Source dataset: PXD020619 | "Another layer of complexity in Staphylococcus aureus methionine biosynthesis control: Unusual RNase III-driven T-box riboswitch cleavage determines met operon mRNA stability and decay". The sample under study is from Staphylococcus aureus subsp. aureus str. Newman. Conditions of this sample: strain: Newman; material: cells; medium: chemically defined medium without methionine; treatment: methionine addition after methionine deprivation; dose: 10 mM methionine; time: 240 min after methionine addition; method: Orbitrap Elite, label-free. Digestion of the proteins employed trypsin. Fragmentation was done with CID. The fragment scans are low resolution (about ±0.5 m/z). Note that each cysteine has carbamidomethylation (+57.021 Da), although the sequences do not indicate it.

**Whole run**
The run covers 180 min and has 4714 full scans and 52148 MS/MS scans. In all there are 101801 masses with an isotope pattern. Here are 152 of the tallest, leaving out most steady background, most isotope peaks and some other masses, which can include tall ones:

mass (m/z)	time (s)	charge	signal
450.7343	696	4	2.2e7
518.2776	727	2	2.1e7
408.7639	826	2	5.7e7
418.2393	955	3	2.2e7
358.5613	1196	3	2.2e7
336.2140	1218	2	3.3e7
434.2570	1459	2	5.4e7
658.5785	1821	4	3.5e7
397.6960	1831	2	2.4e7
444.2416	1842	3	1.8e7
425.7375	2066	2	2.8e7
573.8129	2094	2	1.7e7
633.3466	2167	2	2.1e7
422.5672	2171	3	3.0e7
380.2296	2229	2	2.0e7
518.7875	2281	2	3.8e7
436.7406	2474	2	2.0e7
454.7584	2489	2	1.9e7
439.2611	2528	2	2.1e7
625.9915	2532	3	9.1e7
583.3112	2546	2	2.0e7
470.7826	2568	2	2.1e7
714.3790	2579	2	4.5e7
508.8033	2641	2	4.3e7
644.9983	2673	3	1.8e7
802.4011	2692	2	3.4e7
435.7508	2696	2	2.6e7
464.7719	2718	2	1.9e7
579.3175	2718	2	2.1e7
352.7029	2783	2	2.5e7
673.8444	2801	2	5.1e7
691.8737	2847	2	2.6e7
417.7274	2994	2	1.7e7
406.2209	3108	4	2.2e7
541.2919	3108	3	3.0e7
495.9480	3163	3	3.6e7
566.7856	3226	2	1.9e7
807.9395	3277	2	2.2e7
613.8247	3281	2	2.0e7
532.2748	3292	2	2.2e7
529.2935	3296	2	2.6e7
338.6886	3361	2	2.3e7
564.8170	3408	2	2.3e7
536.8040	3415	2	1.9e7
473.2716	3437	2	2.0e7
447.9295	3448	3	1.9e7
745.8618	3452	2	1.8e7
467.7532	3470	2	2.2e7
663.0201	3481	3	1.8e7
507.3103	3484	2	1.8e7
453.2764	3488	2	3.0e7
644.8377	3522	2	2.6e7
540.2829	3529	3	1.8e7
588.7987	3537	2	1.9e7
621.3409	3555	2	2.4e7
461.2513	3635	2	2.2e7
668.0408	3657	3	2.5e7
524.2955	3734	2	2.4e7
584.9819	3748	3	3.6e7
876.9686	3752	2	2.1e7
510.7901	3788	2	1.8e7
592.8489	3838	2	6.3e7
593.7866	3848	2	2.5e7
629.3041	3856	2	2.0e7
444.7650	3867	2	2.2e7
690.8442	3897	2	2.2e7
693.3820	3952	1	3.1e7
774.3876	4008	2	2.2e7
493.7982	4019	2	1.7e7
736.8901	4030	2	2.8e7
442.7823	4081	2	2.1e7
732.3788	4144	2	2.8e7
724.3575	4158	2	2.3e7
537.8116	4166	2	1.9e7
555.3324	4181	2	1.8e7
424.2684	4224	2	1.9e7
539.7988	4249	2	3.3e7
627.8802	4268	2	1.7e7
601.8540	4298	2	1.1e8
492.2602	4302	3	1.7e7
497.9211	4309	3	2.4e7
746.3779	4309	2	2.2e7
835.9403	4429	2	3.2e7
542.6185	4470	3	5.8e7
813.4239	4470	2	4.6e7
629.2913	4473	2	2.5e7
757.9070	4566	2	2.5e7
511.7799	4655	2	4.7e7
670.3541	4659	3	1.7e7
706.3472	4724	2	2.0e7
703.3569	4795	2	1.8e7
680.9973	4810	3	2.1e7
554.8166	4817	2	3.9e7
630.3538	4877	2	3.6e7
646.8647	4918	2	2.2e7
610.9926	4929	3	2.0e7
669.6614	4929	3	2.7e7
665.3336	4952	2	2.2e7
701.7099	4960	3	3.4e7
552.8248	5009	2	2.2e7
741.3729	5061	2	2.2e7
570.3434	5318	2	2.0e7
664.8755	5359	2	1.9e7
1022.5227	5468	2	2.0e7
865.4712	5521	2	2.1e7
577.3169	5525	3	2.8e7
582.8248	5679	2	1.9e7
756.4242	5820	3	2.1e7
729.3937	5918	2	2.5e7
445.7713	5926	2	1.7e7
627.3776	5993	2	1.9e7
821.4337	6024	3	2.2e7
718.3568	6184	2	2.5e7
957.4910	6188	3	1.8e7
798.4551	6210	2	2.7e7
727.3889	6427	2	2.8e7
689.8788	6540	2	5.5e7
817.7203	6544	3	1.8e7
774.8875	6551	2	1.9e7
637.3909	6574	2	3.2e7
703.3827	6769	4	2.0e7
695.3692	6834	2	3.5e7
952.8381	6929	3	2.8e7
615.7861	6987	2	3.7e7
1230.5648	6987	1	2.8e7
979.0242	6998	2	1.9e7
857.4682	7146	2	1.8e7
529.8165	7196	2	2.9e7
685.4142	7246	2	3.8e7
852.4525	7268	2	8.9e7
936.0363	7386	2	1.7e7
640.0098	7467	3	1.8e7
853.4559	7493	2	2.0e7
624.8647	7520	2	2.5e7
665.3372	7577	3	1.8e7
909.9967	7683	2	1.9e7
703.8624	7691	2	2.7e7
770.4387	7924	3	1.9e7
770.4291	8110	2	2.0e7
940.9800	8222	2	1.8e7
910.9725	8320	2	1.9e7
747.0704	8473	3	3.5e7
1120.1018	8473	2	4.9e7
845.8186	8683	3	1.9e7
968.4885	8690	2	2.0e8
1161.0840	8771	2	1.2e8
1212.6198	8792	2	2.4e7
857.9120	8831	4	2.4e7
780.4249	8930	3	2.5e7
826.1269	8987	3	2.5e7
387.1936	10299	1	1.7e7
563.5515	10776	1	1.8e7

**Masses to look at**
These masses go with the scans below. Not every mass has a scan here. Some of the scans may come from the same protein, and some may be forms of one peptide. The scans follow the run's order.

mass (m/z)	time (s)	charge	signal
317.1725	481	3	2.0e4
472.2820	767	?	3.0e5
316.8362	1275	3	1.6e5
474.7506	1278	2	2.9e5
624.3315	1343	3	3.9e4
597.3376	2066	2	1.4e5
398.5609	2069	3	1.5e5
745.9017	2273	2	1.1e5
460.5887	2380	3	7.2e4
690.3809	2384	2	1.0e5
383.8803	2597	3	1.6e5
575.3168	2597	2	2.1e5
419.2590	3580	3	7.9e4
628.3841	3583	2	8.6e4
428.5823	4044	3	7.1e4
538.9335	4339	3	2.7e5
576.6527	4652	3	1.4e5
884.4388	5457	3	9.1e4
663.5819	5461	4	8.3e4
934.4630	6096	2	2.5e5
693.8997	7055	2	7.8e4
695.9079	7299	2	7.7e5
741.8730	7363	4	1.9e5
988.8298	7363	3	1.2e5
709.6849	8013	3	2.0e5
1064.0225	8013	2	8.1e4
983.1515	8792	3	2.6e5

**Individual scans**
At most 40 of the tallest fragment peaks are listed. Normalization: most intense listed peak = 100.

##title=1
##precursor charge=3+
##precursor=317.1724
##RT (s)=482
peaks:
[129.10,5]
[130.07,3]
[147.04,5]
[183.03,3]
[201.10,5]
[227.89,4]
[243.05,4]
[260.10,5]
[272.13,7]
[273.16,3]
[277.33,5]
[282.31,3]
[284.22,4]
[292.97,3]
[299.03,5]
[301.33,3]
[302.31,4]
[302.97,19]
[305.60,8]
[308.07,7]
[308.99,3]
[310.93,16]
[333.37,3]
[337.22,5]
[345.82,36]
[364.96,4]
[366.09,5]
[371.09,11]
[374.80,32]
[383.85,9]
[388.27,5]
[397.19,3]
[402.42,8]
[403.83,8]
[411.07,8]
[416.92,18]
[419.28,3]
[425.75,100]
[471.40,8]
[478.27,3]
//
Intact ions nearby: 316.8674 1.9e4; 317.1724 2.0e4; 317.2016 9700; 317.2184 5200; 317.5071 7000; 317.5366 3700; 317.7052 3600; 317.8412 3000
Ranking: {"VCHVHGIK": "99%"}
Protein: N-terminal deoxyribonuclease (NWMN_0489, A0A0H3KB41)
Peaks accounted for:
- 147.04: y1
- 345.82: y6^2+ or b6^2+
- 397.19: b3
- 402.42: b7^2+
- 425.75: y7^2+

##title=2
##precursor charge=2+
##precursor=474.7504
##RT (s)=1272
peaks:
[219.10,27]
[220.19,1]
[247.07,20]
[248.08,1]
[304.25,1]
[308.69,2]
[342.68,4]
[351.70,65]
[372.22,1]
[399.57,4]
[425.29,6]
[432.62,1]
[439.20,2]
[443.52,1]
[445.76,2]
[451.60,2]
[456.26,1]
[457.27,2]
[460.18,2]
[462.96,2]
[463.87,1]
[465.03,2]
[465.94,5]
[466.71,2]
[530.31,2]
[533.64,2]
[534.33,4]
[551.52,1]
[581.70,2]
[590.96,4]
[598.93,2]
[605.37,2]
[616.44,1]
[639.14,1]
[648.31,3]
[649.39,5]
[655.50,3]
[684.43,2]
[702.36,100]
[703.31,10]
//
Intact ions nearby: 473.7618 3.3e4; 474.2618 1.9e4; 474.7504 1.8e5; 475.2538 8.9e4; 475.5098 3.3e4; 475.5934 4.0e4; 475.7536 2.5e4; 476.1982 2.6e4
Ranking: {"VFPSHFSK": "85%"}
Protein: Uncharacterized protein (NWMN_1728, A0A0H3KHA5)
Peaks accounted for:
- 219.10: a2
- 247.07: b2
- 351.70: y6^2+
- 425.29: y7^2+
- 465.94: prec-18^2+
- 605.37: y5
- 684.43: y6-18
- 702.36: y6
- 703.31: y6 M+1

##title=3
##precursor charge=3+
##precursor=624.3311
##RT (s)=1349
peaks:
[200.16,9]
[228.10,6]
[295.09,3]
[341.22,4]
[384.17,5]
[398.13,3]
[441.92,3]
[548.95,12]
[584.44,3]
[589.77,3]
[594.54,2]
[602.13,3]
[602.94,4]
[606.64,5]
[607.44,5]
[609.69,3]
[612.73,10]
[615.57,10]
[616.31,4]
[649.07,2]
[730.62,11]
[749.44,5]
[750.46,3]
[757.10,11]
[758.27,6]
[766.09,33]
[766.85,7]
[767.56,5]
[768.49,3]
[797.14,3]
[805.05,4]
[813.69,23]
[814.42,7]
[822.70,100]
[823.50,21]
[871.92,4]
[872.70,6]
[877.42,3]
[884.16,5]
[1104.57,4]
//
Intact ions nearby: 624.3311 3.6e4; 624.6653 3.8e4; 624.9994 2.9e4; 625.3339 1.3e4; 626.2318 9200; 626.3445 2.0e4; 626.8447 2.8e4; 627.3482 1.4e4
Ranking: {"NIIAYREEN(+0.98)GAIKHNK": "98%"}
Protein: S1 RNA binding domain protein (NWMN_1969, A0A0H3KHW5)
Peaks accounted for:
- 200.16: a2
- 228.10: b2
- 341.22: b3
- 398.13: y3
- 441.92: y8^2+
- 548.95: y14^3+
- 649.07: y11^2+
- 730.62: y12^2+
- 749.44: y7-18
- 757.10: y13-18^2+
- 766.09: y13^2+
- 767.56: y7
- 768.49: y7 M+1
- 813.69: y14-18^2+
- 822.70: y14^2+
- 1104.57: b9

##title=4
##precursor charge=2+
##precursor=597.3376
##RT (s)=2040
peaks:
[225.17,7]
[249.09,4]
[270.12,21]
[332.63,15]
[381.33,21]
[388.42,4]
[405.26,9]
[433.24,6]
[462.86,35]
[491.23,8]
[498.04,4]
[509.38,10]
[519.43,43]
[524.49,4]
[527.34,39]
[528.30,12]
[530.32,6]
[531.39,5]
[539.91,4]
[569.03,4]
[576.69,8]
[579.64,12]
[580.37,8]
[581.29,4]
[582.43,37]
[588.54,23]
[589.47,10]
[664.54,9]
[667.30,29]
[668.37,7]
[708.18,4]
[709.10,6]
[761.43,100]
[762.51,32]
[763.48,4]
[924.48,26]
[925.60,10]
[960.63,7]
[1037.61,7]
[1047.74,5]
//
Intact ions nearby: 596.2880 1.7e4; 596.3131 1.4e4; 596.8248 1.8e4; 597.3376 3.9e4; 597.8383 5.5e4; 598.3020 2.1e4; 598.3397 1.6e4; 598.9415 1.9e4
Ranking: {"GVIYPHPPVSK": "99%"}
Protein: S1 RNA binding domain protein (NWMN_1969, A0A0H3KHW5)
Peaks accounted for:
- 270.12: b3
- 332.63: y6^2+
- 381.33: y7^2+
- 405.26: a4
- 433.24: b4
- 462.86: y8^2+
- 509.38: y5-18
- 519.43: y9^2+
- 527.34: y5
- 528.30: y5 M+1
- 530.32: b5
- 569.03: y10^2+
- 588.54: prec-18^2+
- 664.54: y6
- 667.30: b6
- 668.37: b6 M+1
- 761.43: y7
- 762.51: y7 M+1
- 924.48: y8
- 925.60: y8 M+1
- 960.63: b9
- 1037.61: y9
- 1047.74: b10

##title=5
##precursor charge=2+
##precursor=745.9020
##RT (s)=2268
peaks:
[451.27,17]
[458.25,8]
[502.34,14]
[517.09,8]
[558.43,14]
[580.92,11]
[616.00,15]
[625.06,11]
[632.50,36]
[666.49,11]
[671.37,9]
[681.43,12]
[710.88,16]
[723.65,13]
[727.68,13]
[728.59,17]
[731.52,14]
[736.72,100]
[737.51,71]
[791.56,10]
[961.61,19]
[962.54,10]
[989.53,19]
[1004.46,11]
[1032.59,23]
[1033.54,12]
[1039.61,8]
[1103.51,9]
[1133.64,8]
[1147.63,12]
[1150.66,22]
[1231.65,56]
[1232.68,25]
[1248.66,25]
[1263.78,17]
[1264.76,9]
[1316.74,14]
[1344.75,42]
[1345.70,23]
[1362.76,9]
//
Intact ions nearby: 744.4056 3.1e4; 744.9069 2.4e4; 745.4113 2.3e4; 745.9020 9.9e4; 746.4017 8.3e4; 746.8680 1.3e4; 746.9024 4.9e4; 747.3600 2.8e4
Ranking: {"NIIAYREENGAIK": "99%"}
Protein: S1 RNA binding domain protein (NWMN_1969, A0A0H3KHW5)
Peaks accounted for:
- 502.34: y5
- 558.43: b5-17
- 580.92: b10^2+
- 632.50: y11^2+
- 731.52: b6
- 736.72: prec-18^2+
- 961.61: a8
- 989.53: b8
- 1103.51: b9
- 1133.64: y10-17
- 1150.66: y10
- 1231.65: b11
- 1232.68: b11 M+1
- 1263.78: y11
- 1264.76: y11 M+1
- 1316.74: a12
- 1344.75: b12
- 1345.70: b12 M+1

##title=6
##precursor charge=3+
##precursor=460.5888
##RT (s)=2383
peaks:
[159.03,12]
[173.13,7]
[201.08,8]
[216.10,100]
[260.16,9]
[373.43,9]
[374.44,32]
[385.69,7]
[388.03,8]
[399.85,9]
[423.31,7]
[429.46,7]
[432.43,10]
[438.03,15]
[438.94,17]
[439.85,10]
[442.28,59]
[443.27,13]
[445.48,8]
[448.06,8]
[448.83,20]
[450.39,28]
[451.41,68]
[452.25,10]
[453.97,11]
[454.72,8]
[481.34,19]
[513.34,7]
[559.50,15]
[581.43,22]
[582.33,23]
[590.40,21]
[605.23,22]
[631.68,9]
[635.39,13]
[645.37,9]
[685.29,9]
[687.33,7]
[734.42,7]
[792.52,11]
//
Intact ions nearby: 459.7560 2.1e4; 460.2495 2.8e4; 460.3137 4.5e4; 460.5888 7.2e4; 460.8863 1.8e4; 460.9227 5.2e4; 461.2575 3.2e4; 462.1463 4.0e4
Ranking: {"TVKVEQLTGGYGK": "90%"}
Protein: Uncharacterized protein (NWMN_1728, A0A0H3KHA5)
Peaks accounted for:
- 173.13: a2
- 201.08: b2
- 399.85: b7^2+
- 450.39: b8^2+
- 481.34: y5
- 582.33: y6
- 590.40: y11^2+
- 685.29: b6

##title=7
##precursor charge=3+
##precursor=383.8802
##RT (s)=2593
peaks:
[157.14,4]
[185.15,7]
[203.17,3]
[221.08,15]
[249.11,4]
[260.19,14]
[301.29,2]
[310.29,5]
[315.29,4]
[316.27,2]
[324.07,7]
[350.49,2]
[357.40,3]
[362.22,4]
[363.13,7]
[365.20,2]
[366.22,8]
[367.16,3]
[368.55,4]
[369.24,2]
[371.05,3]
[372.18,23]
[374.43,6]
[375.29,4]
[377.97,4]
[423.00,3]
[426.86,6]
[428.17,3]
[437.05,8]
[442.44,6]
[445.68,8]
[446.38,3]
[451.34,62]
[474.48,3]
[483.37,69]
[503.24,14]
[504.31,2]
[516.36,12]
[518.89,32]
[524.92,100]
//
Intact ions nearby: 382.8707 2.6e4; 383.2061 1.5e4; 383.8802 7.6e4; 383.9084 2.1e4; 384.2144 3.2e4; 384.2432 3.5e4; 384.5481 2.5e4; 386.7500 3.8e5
Ranking: {"TFRLENELK": "99%"}
Protein: Uncharacterized protein (NWMN_1728, A0A0H3KHA5)
Peaks accounted for:
- 221.08: a2
- 249.11: b2
- 260.19: y2
- 372.18: y3-17 or b6-18^2+
- 445.68: b7^2+
- 451.34: y7^2+
- 503.24: y4
- 504.31: y4 M+1
- 524.92: y8^2+

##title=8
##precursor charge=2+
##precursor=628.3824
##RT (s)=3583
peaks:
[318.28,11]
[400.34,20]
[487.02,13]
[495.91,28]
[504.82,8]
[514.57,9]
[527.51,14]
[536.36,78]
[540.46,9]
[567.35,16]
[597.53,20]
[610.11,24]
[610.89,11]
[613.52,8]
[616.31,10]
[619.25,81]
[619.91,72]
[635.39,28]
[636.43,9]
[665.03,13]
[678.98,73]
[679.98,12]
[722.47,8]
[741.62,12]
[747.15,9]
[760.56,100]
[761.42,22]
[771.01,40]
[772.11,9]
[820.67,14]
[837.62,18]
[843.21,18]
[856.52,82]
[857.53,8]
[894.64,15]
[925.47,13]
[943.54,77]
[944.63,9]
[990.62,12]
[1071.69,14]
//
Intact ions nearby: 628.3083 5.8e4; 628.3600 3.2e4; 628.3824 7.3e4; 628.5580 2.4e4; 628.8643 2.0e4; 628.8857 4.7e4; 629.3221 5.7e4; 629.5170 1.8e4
Ranking: {"AIKSPLAEISVK": "90%"}
Protein: HTH-type transcriptional regulator SarZ (sarZ, Q99RP3)
Peaks accounted for:
- 400.34: b4
- 536.36: y10^2+
- 619.25: prec-18^2+
- 856.52: y8
- 857.53: y8 M+1
- 943.54: y9
- 944.63: y9 M+1
- 1071.69: y10

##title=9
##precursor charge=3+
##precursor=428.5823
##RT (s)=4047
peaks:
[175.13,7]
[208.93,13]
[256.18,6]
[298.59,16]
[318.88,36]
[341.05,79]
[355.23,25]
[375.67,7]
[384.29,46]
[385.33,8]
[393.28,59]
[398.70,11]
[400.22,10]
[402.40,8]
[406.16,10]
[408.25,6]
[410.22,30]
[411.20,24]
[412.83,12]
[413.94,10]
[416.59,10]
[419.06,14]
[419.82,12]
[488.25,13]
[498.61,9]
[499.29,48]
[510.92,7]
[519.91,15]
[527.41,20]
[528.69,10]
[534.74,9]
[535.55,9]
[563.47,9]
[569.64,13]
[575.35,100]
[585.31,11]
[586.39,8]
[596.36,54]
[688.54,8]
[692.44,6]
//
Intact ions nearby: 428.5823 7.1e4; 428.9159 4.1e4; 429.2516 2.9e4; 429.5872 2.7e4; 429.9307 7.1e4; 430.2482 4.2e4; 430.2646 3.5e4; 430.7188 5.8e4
Ranking: {"RVQDPLSELVK": "99%"}
Protein: S1 RNA binding domain protein (NWMN_1969, A0A0H3KHW5)
Peaks accounted for:
- 256.18: b2
- 298.59: b5^2+
- 355.23: b6^2+
- 384.29: b3
- 385.33: b3 M+1
- 393.28: y7^2+
- 398.70: b7^2+
- 488.25: y4
- 499.29: b4
- 510.92: b9-18^2+
- 519.91: b9^2+
- 569.64: b10^2+
- 575.35: y5
- 596.36: b5
- 688.54: y6
- 692.44: b6-17

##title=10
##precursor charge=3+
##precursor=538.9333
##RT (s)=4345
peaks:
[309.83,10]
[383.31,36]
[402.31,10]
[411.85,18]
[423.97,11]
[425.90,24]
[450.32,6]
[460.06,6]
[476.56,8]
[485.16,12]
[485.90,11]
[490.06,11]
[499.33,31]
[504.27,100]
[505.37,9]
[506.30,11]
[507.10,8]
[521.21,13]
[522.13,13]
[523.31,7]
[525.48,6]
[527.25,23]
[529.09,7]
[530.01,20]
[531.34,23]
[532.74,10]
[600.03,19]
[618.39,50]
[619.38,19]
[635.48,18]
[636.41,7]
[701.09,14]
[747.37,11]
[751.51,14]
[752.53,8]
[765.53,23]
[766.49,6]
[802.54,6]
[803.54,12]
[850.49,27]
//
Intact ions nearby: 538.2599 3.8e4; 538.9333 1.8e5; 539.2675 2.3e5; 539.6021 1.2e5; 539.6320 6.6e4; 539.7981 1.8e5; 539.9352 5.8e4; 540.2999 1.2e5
Ranking: {"AENHAIDVFSENLR": "99%"}
Protein: S1 RNA binding domain protein (NWMN_1969, A0A0H3KHW5)
Peaks accounted for:
- 309.83: y5^2+ or b6-18^2+
- 383.31: y6^2+
- 402.31: y3
- 423.97: y7-18^2+
- 425.90: b8^2+
- 499.33: b9^2+
- 506.30: b5-17
- 523.31: b5
- 531.34: y4
- 618.39: y5
- 636.41: b6
- 751.51: b7
- 752.53: b7 M+1
- 765.53: y6
- 766.49: y6 M+1
- 850.49: b8

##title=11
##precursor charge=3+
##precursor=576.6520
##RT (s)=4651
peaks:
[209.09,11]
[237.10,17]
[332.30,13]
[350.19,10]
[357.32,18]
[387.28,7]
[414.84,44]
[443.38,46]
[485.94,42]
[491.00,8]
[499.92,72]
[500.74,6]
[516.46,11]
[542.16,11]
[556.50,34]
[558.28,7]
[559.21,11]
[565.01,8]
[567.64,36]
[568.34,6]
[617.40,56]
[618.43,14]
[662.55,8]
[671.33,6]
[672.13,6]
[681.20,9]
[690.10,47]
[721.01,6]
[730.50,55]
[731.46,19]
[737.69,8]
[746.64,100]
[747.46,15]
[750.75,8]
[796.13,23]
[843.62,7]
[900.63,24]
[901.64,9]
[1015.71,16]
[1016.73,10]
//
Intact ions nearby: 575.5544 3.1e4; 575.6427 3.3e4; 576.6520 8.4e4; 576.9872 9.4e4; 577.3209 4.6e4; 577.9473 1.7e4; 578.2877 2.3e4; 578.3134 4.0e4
Ranking: {"HVIPEHDGLITEVLR": "99%"}
Protein: Putative 5'(3')-deoxyribonucleotidase (SAV0725, P66840)
Peaks accounted for:
- 209.09: a2
- 237.10: b2
- 332.30: b3-18
- 350.19: b3
- 357.32: b6^2+
- 387.28: y3
- 414.84: b7^2+
- 443.38: b8^2+
- 491.00: b9-18^2+
- 499.92: b9^2+
- 516.46: y4
- 556.50: b10^2+
- 558.28: b5-18
- 617.40: y5
- 618.43: y5 M+1
- 662.55: b12-18^2+
- 671.33: b12^2+
- 681.20: y12-18^2+
- 690.10: y12^2+
- 721.01: b13^2+
- 730.50: y6
- 731.46: y6 M+1
- 737.69: y13-18^2+
- 746.64: y13^2+
- 796.13: y14^2+
- 843.62: y7
- 900.63: y8
- 901.64: y8 M+1
- 1015.71: y9
- 1016.73: y9 M+1

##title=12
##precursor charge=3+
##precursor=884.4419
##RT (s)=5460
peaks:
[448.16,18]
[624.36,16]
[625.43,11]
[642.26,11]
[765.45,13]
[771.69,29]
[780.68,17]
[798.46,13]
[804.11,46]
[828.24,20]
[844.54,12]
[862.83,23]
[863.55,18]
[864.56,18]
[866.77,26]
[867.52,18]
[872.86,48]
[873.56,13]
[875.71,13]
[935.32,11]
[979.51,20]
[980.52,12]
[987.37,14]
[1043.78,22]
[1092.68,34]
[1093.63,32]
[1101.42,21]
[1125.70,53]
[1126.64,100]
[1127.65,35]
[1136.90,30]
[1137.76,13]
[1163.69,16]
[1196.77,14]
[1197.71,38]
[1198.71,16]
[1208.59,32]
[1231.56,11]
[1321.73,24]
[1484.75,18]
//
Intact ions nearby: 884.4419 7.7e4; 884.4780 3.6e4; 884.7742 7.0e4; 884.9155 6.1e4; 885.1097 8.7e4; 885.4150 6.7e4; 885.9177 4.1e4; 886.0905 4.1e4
Ranking: {"EIHADLTEKAENHAIDVFSENLR": "99%"}
Protein: S1 RNA binding domain protein (NWMN_1969, A0A0H3KHW5)
Peaks accounted for:
- 765.45: y6
- 771.69: b14-18^2+
- 780.68: b14^2+
- 804.11: y21^3+
- 828.24: b15-18^2+
- 935.32: b17-18^2+
- 979.51: y8
- 980.52: y8 M+1
- 987.37: y17^2+
- 1043.78: y18^2+
- 1092.68: y9
- 1101.42: y19^2+
- 1125.70: b20^2+
- 1136.90: y20^2+
- 1163.69: y10

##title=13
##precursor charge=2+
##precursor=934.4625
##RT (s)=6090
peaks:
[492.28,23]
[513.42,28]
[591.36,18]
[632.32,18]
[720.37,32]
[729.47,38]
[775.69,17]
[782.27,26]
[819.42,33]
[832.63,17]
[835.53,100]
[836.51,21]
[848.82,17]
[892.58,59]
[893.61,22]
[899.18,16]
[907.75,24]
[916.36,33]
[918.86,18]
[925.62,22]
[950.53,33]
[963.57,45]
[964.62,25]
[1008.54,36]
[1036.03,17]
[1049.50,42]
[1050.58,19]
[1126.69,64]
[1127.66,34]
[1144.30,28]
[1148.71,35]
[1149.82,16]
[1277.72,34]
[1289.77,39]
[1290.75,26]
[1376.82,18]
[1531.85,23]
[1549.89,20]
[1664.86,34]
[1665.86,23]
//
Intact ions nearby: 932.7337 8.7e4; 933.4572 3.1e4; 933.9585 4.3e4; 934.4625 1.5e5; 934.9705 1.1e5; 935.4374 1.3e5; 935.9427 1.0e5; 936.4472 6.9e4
Ranking: {"GIFEMYYAYSEPIKR as its M+1 isotope": "99%"}
Protein: S1 RNA binding domain protein (NWMN_1969, A0A0H3KHW5)
Peaks accounted for:
- 513.42: y4
- 729.47: y6
- 775.69: y12^2+
- 892.58: y7
- 893.61: y7 M+1
- 963.57: y8
- 964.62: y8 M+1
- 1126.69: y9
- 1127.66: y9 M+1
- 1289.77: y10
- 1290.75: y10 M+1
- 1531.85: y12-18
- 1549.89: y12

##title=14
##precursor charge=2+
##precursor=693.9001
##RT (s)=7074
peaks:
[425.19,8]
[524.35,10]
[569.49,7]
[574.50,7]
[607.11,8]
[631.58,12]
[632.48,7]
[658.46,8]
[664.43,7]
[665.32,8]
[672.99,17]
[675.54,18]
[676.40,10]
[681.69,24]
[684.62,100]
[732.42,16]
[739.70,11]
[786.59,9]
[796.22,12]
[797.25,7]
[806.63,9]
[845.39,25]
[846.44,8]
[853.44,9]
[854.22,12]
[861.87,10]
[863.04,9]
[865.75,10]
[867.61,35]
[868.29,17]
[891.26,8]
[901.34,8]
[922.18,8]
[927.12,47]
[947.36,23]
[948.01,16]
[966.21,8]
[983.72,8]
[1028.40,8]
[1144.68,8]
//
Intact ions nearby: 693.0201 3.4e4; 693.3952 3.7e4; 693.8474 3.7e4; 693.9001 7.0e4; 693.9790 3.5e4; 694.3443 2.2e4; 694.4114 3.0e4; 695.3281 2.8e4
Ranking: {"QIEAVLTLLEEK as its M+1 isotope": "75%"}
Protein: S1 RNA binding domain protein (NWMN_1969, A0A0H3KHW5), if the peptide is right
Peaks accounted for:
- 425.19: b4-17
- 524.35: b5-17
- 631.58: y5
- 684.62: prec-18^2+
- 732.42: y6
- 845.39: y7
- 846.44: y7 M+1
- 1144.68: y10

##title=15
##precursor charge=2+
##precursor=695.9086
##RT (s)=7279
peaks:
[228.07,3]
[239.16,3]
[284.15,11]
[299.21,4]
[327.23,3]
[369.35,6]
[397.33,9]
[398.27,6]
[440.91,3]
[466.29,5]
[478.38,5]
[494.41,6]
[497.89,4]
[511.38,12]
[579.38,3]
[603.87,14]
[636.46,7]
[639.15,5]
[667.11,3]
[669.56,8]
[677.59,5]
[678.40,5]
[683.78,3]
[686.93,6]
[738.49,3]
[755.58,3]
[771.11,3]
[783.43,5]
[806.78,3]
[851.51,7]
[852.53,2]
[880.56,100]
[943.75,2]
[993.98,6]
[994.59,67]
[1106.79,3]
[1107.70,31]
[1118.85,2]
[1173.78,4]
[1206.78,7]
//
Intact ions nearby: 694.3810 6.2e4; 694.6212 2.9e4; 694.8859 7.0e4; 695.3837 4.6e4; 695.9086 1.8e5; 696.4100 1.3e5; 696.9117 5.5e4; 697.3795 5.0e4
Ranking: {"LAVINPFGTFIAK": "99%"}
Protein: S1 RNA binding domain protein (NWMN_1969, A0A0H3KHW5)
Peaks accounted for:
- 284.15: b3
- 369.35: a4
- 397.33: b4
- 440.91: y8^2+
- 478.38: y4
- 494.41: b5-17
- 497.89: y9^2+
- 511.38: b5
- 579.38: y5
- 603.87: y11^2+
- 636.46: y6
- 686.93: prec-18^2+
- 738.49: b7-17
- 755.58: b7
- 783.43: y7
- 880.56: y8
- 994.59: y9
- 1107.70: y10
- 1173.78: b11
- 1206.78: y11

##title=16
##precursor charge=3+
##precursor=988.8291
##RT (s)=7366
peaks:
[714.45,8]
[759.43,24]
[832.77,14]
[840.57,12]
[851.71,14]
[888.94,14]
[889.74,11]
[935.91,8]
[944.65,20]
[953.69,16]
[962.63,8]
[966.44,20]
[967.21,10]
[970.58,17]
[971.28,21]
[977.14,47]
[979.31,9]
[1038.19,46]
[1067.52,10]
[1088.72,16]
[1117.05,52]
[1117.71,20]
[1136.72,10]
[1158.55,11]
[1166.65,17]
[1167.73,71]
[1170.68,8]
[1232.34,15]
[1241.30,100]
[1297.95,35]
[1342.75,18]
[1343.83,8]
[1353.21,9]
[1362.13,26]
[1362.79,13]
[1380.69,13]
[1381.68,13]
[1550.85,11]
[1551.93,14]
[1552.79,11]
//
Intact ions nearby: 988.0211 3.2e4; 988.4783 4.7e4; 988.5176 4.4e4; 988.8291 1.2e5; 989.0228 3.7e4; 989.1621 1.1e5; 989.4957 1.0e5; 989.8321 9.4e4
Ranking: {"QLEIFTGTPIMFTAVHNINDDRFER": "90%"}
Protein: Putative 5'(3')-deoxyribonucleotidase (SAV0725, P66840)
Peaks accounted for:
- 714.45: b6-18
- 970.58: b9-17
- 1038.19: y17^2+
- 1088.72: y18^2+
- 1117.05: y19^2+
- 1167.73: y20^2+
- 1170.68: b21-18^2+
- 1232.34: y21-18^2+
- 1241.30: y21^2+
- 1297.95: y22^2+
- 1362.13: y23^2+
- 1550.85: b14

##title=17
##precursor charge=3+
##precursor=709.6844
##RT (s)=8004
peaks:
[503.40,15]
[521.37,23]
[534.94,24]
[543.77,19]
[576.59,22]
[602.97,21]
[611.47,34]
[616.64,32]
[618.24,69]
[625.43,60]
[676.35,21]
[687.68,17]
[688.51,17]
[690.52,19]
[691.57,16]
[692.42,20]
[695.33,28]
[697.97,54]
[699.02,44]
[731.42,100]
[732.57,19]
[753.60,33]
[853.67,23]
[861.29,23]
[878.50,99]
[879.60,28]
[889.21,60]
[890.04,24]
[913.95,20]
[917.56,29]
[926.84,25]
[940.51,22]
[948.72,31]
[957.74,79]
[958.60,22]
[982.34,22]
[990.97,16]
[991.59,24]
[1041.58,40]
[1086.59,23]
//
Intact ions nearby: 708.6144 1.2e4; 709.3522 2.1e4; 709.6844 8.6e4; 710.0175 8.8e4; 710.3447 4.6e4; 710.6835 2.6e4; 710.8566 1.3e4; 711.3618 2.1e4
Ranking: {"VNSWKDVEQYFLDNIEK": "99%"}
Protein: Putative 5'(3')-deoxyribonucleotidase (SAV0725, P66840)
Peaks accounted for:
- 503.40: y4
- 521.37: y8^2+
- 534.94: b9-18^2+
- 543.77: b9^2+
- 618.24: y5
- 625.43: b10^2+
- 731.42: y6
- 732.57: y6 M+1
- 878.50: y7
- 879.60: y7 M+1
- 913.95: y14^2+
- 917.56: b15-18^2+
- 940.51: b8-18
- 957.74: y15^2+
- 990.97: b16^2+
- 1041.58: y8
- 1086.59: b9

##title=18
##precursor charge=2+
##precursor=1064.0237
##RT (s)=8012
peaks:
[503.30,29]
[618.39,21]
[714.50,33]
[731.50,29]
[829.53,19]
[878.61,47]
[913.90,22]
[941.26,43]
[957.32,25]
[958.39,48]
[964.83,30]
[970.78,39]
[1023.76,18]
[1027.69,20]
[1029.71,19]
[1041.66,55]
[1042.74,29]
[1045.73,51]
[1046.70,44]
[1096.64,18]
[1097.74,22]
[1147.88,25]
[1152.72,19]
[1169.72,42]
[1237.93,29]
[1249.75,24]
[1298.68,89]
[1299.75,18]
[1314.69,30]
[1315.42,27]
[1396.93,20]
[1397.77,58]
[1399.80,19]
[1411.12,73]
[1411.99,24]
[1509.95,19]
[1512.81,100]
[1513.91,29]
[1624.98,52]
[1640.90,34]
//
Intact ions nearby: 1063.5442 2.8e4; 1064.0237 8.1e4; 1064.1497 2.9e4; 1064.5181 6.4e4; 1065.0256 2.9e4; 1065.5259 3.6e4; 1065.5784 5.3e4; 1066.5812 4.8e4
Same neutral mass as scan 17, in a different charge state and at about the same time. The peaks in common include scan 17's y4, y5, y6, y7, y8 and y14^2+.
Ranking: {"VNSWKDVEQYFLDNIEK": "99%"}
Protein: Putative 5'(3')-deoxyribonucleotidase (SAV0725, P66840)
Peaks accounted for:
- 503.30: y4
- 618.39: y5
- 731.50: y6
- 829.53: b7
- 878.61: y7
- 913.90: y14^2+
- 1041.66: y8
- 1042.74: y8 M+1
- 1152.72: y9-17
- 1169.72: y9
- 1249.75: b10
- 1298.68: y10
- 1299.75: y10 M+1
- 1397.77: y11
- 1509.95: b12
- 1512.81: y12
- 1513.91: y12 M+1
- 1624.98: b13
- 1640.90: y13

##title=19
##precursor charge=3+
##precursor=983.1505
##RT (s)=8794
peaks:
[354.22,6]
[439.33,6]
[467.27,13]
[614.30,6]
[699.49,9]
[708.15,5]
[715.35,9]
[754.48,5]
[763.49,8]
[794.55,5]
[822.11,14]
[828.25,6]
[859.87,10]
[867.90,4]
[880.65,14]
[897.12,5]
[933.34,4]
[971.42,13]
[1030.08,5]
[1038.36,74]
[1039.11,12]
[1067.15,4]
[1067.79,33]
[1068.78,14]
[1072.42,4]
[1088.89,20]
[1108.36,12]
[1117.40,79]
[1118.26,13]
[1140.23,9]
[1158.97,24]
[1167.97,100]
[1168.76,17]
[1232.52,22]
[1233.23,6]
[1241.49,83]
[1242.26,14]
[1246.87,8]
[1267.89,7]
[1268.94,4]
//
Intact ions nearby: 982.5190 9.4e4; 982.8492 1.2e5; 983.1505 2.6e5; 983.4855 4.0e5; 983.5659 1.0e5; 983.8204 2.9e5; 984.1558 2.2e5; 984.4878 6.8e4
Compared with scan 16, this peptide measures about 17.04 Da lighter. Shared peaks include scan 16's y17^2+, y18^2+, y19^2+, y20^2+ and y21^2+.
Ranking: {"(-17.03)-QLEIFTGTPIMFTAVHNINDDRFER": "90%"}
Protein: Putative 5'(3')-deoxyribonucleotidase (SAV0725, P66840)
Peaks accounted for:
- 354.22: b3
- 439.33: a4
- 467.27: b4
- 614.30: b5
- 708.15: y11^2+
- 715.35: b6
- 754.48: b7-18
- 867.90: y14^2+
- 1038.36: y17^2+
- 1088.89: y18^2+
- 1108.36: y19-18^2+ or y19-17^2+
- 1117.40: y19^2+
- 1158.97: y20-18^2+ or y20-17^2+
- 1167.97: y20^2+
- 1232.52: y21-18^2+ or y21-17^2+
- 1241.49: y21^2+

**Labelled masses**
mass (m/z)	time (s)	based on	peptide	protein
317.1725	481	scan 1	VCHVHGIK	N-terminal deoxyribonuclease (A0A0H3KB41)
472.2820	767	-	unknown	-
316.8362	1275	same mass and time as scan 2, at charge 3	VFPSHFSK	Uncharacterized protein (A0A0H3KHA5)
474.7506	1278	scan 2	VFPSHFSK	Uncharacterized protein (A0A0H3KHA5)
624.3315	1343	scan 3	NIIAYREEN(+0.98)GAIKHNK	S1 RNA binding domain protein (A0A0H3KHW5)
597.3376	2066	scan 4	GVIYPHPPVSK	S1 RNA binding domain protein (A0A0H3KHW5)
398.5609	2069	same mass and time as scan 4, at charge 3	GVIYPHPPVSK	S1 RNA binding domain protein (A0A0H3KHW5)
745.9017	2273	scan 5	NIIAYREENGAIK	S1 RNA binding domain protein (A0A0H3KHW5)
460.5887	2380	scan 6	TVKVEQLTGGYGK	Uncharacterized protein (A0A0H3KHA5)
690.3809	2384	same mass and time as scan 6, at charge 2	TVKVEQLTGGYGK	Uncharacterized protein (A0A0H3KHA5)
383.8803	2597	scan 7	TFRLENELK	Uncharacterized protein (A0A0H3KHA5)
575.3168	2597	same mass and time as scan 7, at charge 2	TFRLENELK	Uncharacterized protein (A0A0H3KHA5)
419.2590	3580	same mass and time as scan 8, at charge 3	AIKSPLAEISVK	sarZ
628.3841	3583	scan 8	AIKSPLAEISVK	sarZ
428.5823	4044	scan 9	RVQDPLSELVK	S1 RNA binding domain protein (A0A0H3KHW5)
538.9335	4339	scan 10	AENHAIDVFSENLR	S1 RNA binding domain protein (A0A0H3KHW5)
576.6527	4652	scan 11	HVIPEHDGLITEVLR	SAV0725
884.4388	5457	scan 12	EIHADLTEKAENHAIDVFSENLR	S1 RNA binding domain protein (A0A0H3KHW5)
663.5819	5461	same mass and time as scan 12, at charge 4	EIHADLTEKAENHAIDVFSENLR	S1 RNA binding domain protein (A0A0H3KHW5)
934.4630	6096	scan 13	GIFEMYYAYSEPIKR as its M+1 isotope	S1 RNA binding domain protein (A0A0H3KHW5)
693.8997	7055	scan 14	QIEAVLTLLEEK as its M+1 isotope (uncertain)	S1 RNA binding domain protein (A0A0H3KHW5), if the peptide is right
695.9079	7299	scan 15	LAVINPFGTFIAK	S1 RNA binding domain protein (A0A0H3KHW5)
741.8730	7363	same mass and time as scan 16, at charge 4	QLEIFTGTPIMFTAVHNINDDRFER	SAV0725
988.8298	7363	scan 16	QLEIFTGTPIMFTAVHNINDDRFER	SAV0725
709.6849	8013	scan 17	VNSWKDVEQYFLDNIEK	SAV0725
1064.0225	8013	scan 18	VNSWKDVEQYFLDNIEK	SAV0725
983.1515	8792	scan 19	(-17.03)-QLEIFTGTPIMFTAVHNINDDRFER	SAV0725

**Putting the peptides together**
- Scans 2, 6 and 7: 3 peptides of Uncharacterized protein (NWMN_1728, A0A0H3KHA5). These scans cover residues 2-14 and 120-136 of its 246 residues.
- Scans 3, 4, 5, 9, 10, 12, 13 and 15: 8 peptides of S1 RNA binding domain protein (NWMN_1969, A0A0H3KHW5). These scans cover residues 201-215, 282-304, 330-353, 438-448 and 508-523 of its 716 residues. Scan 14 may belong here too.
- Scans 11, 16, 17, 18 and 19: 3 peptides of Putative 5'(3')-deoxyribonucleotidase (SAV0725, P66840). These scans cover residues 45-59 and 139-180 of its 180 residues.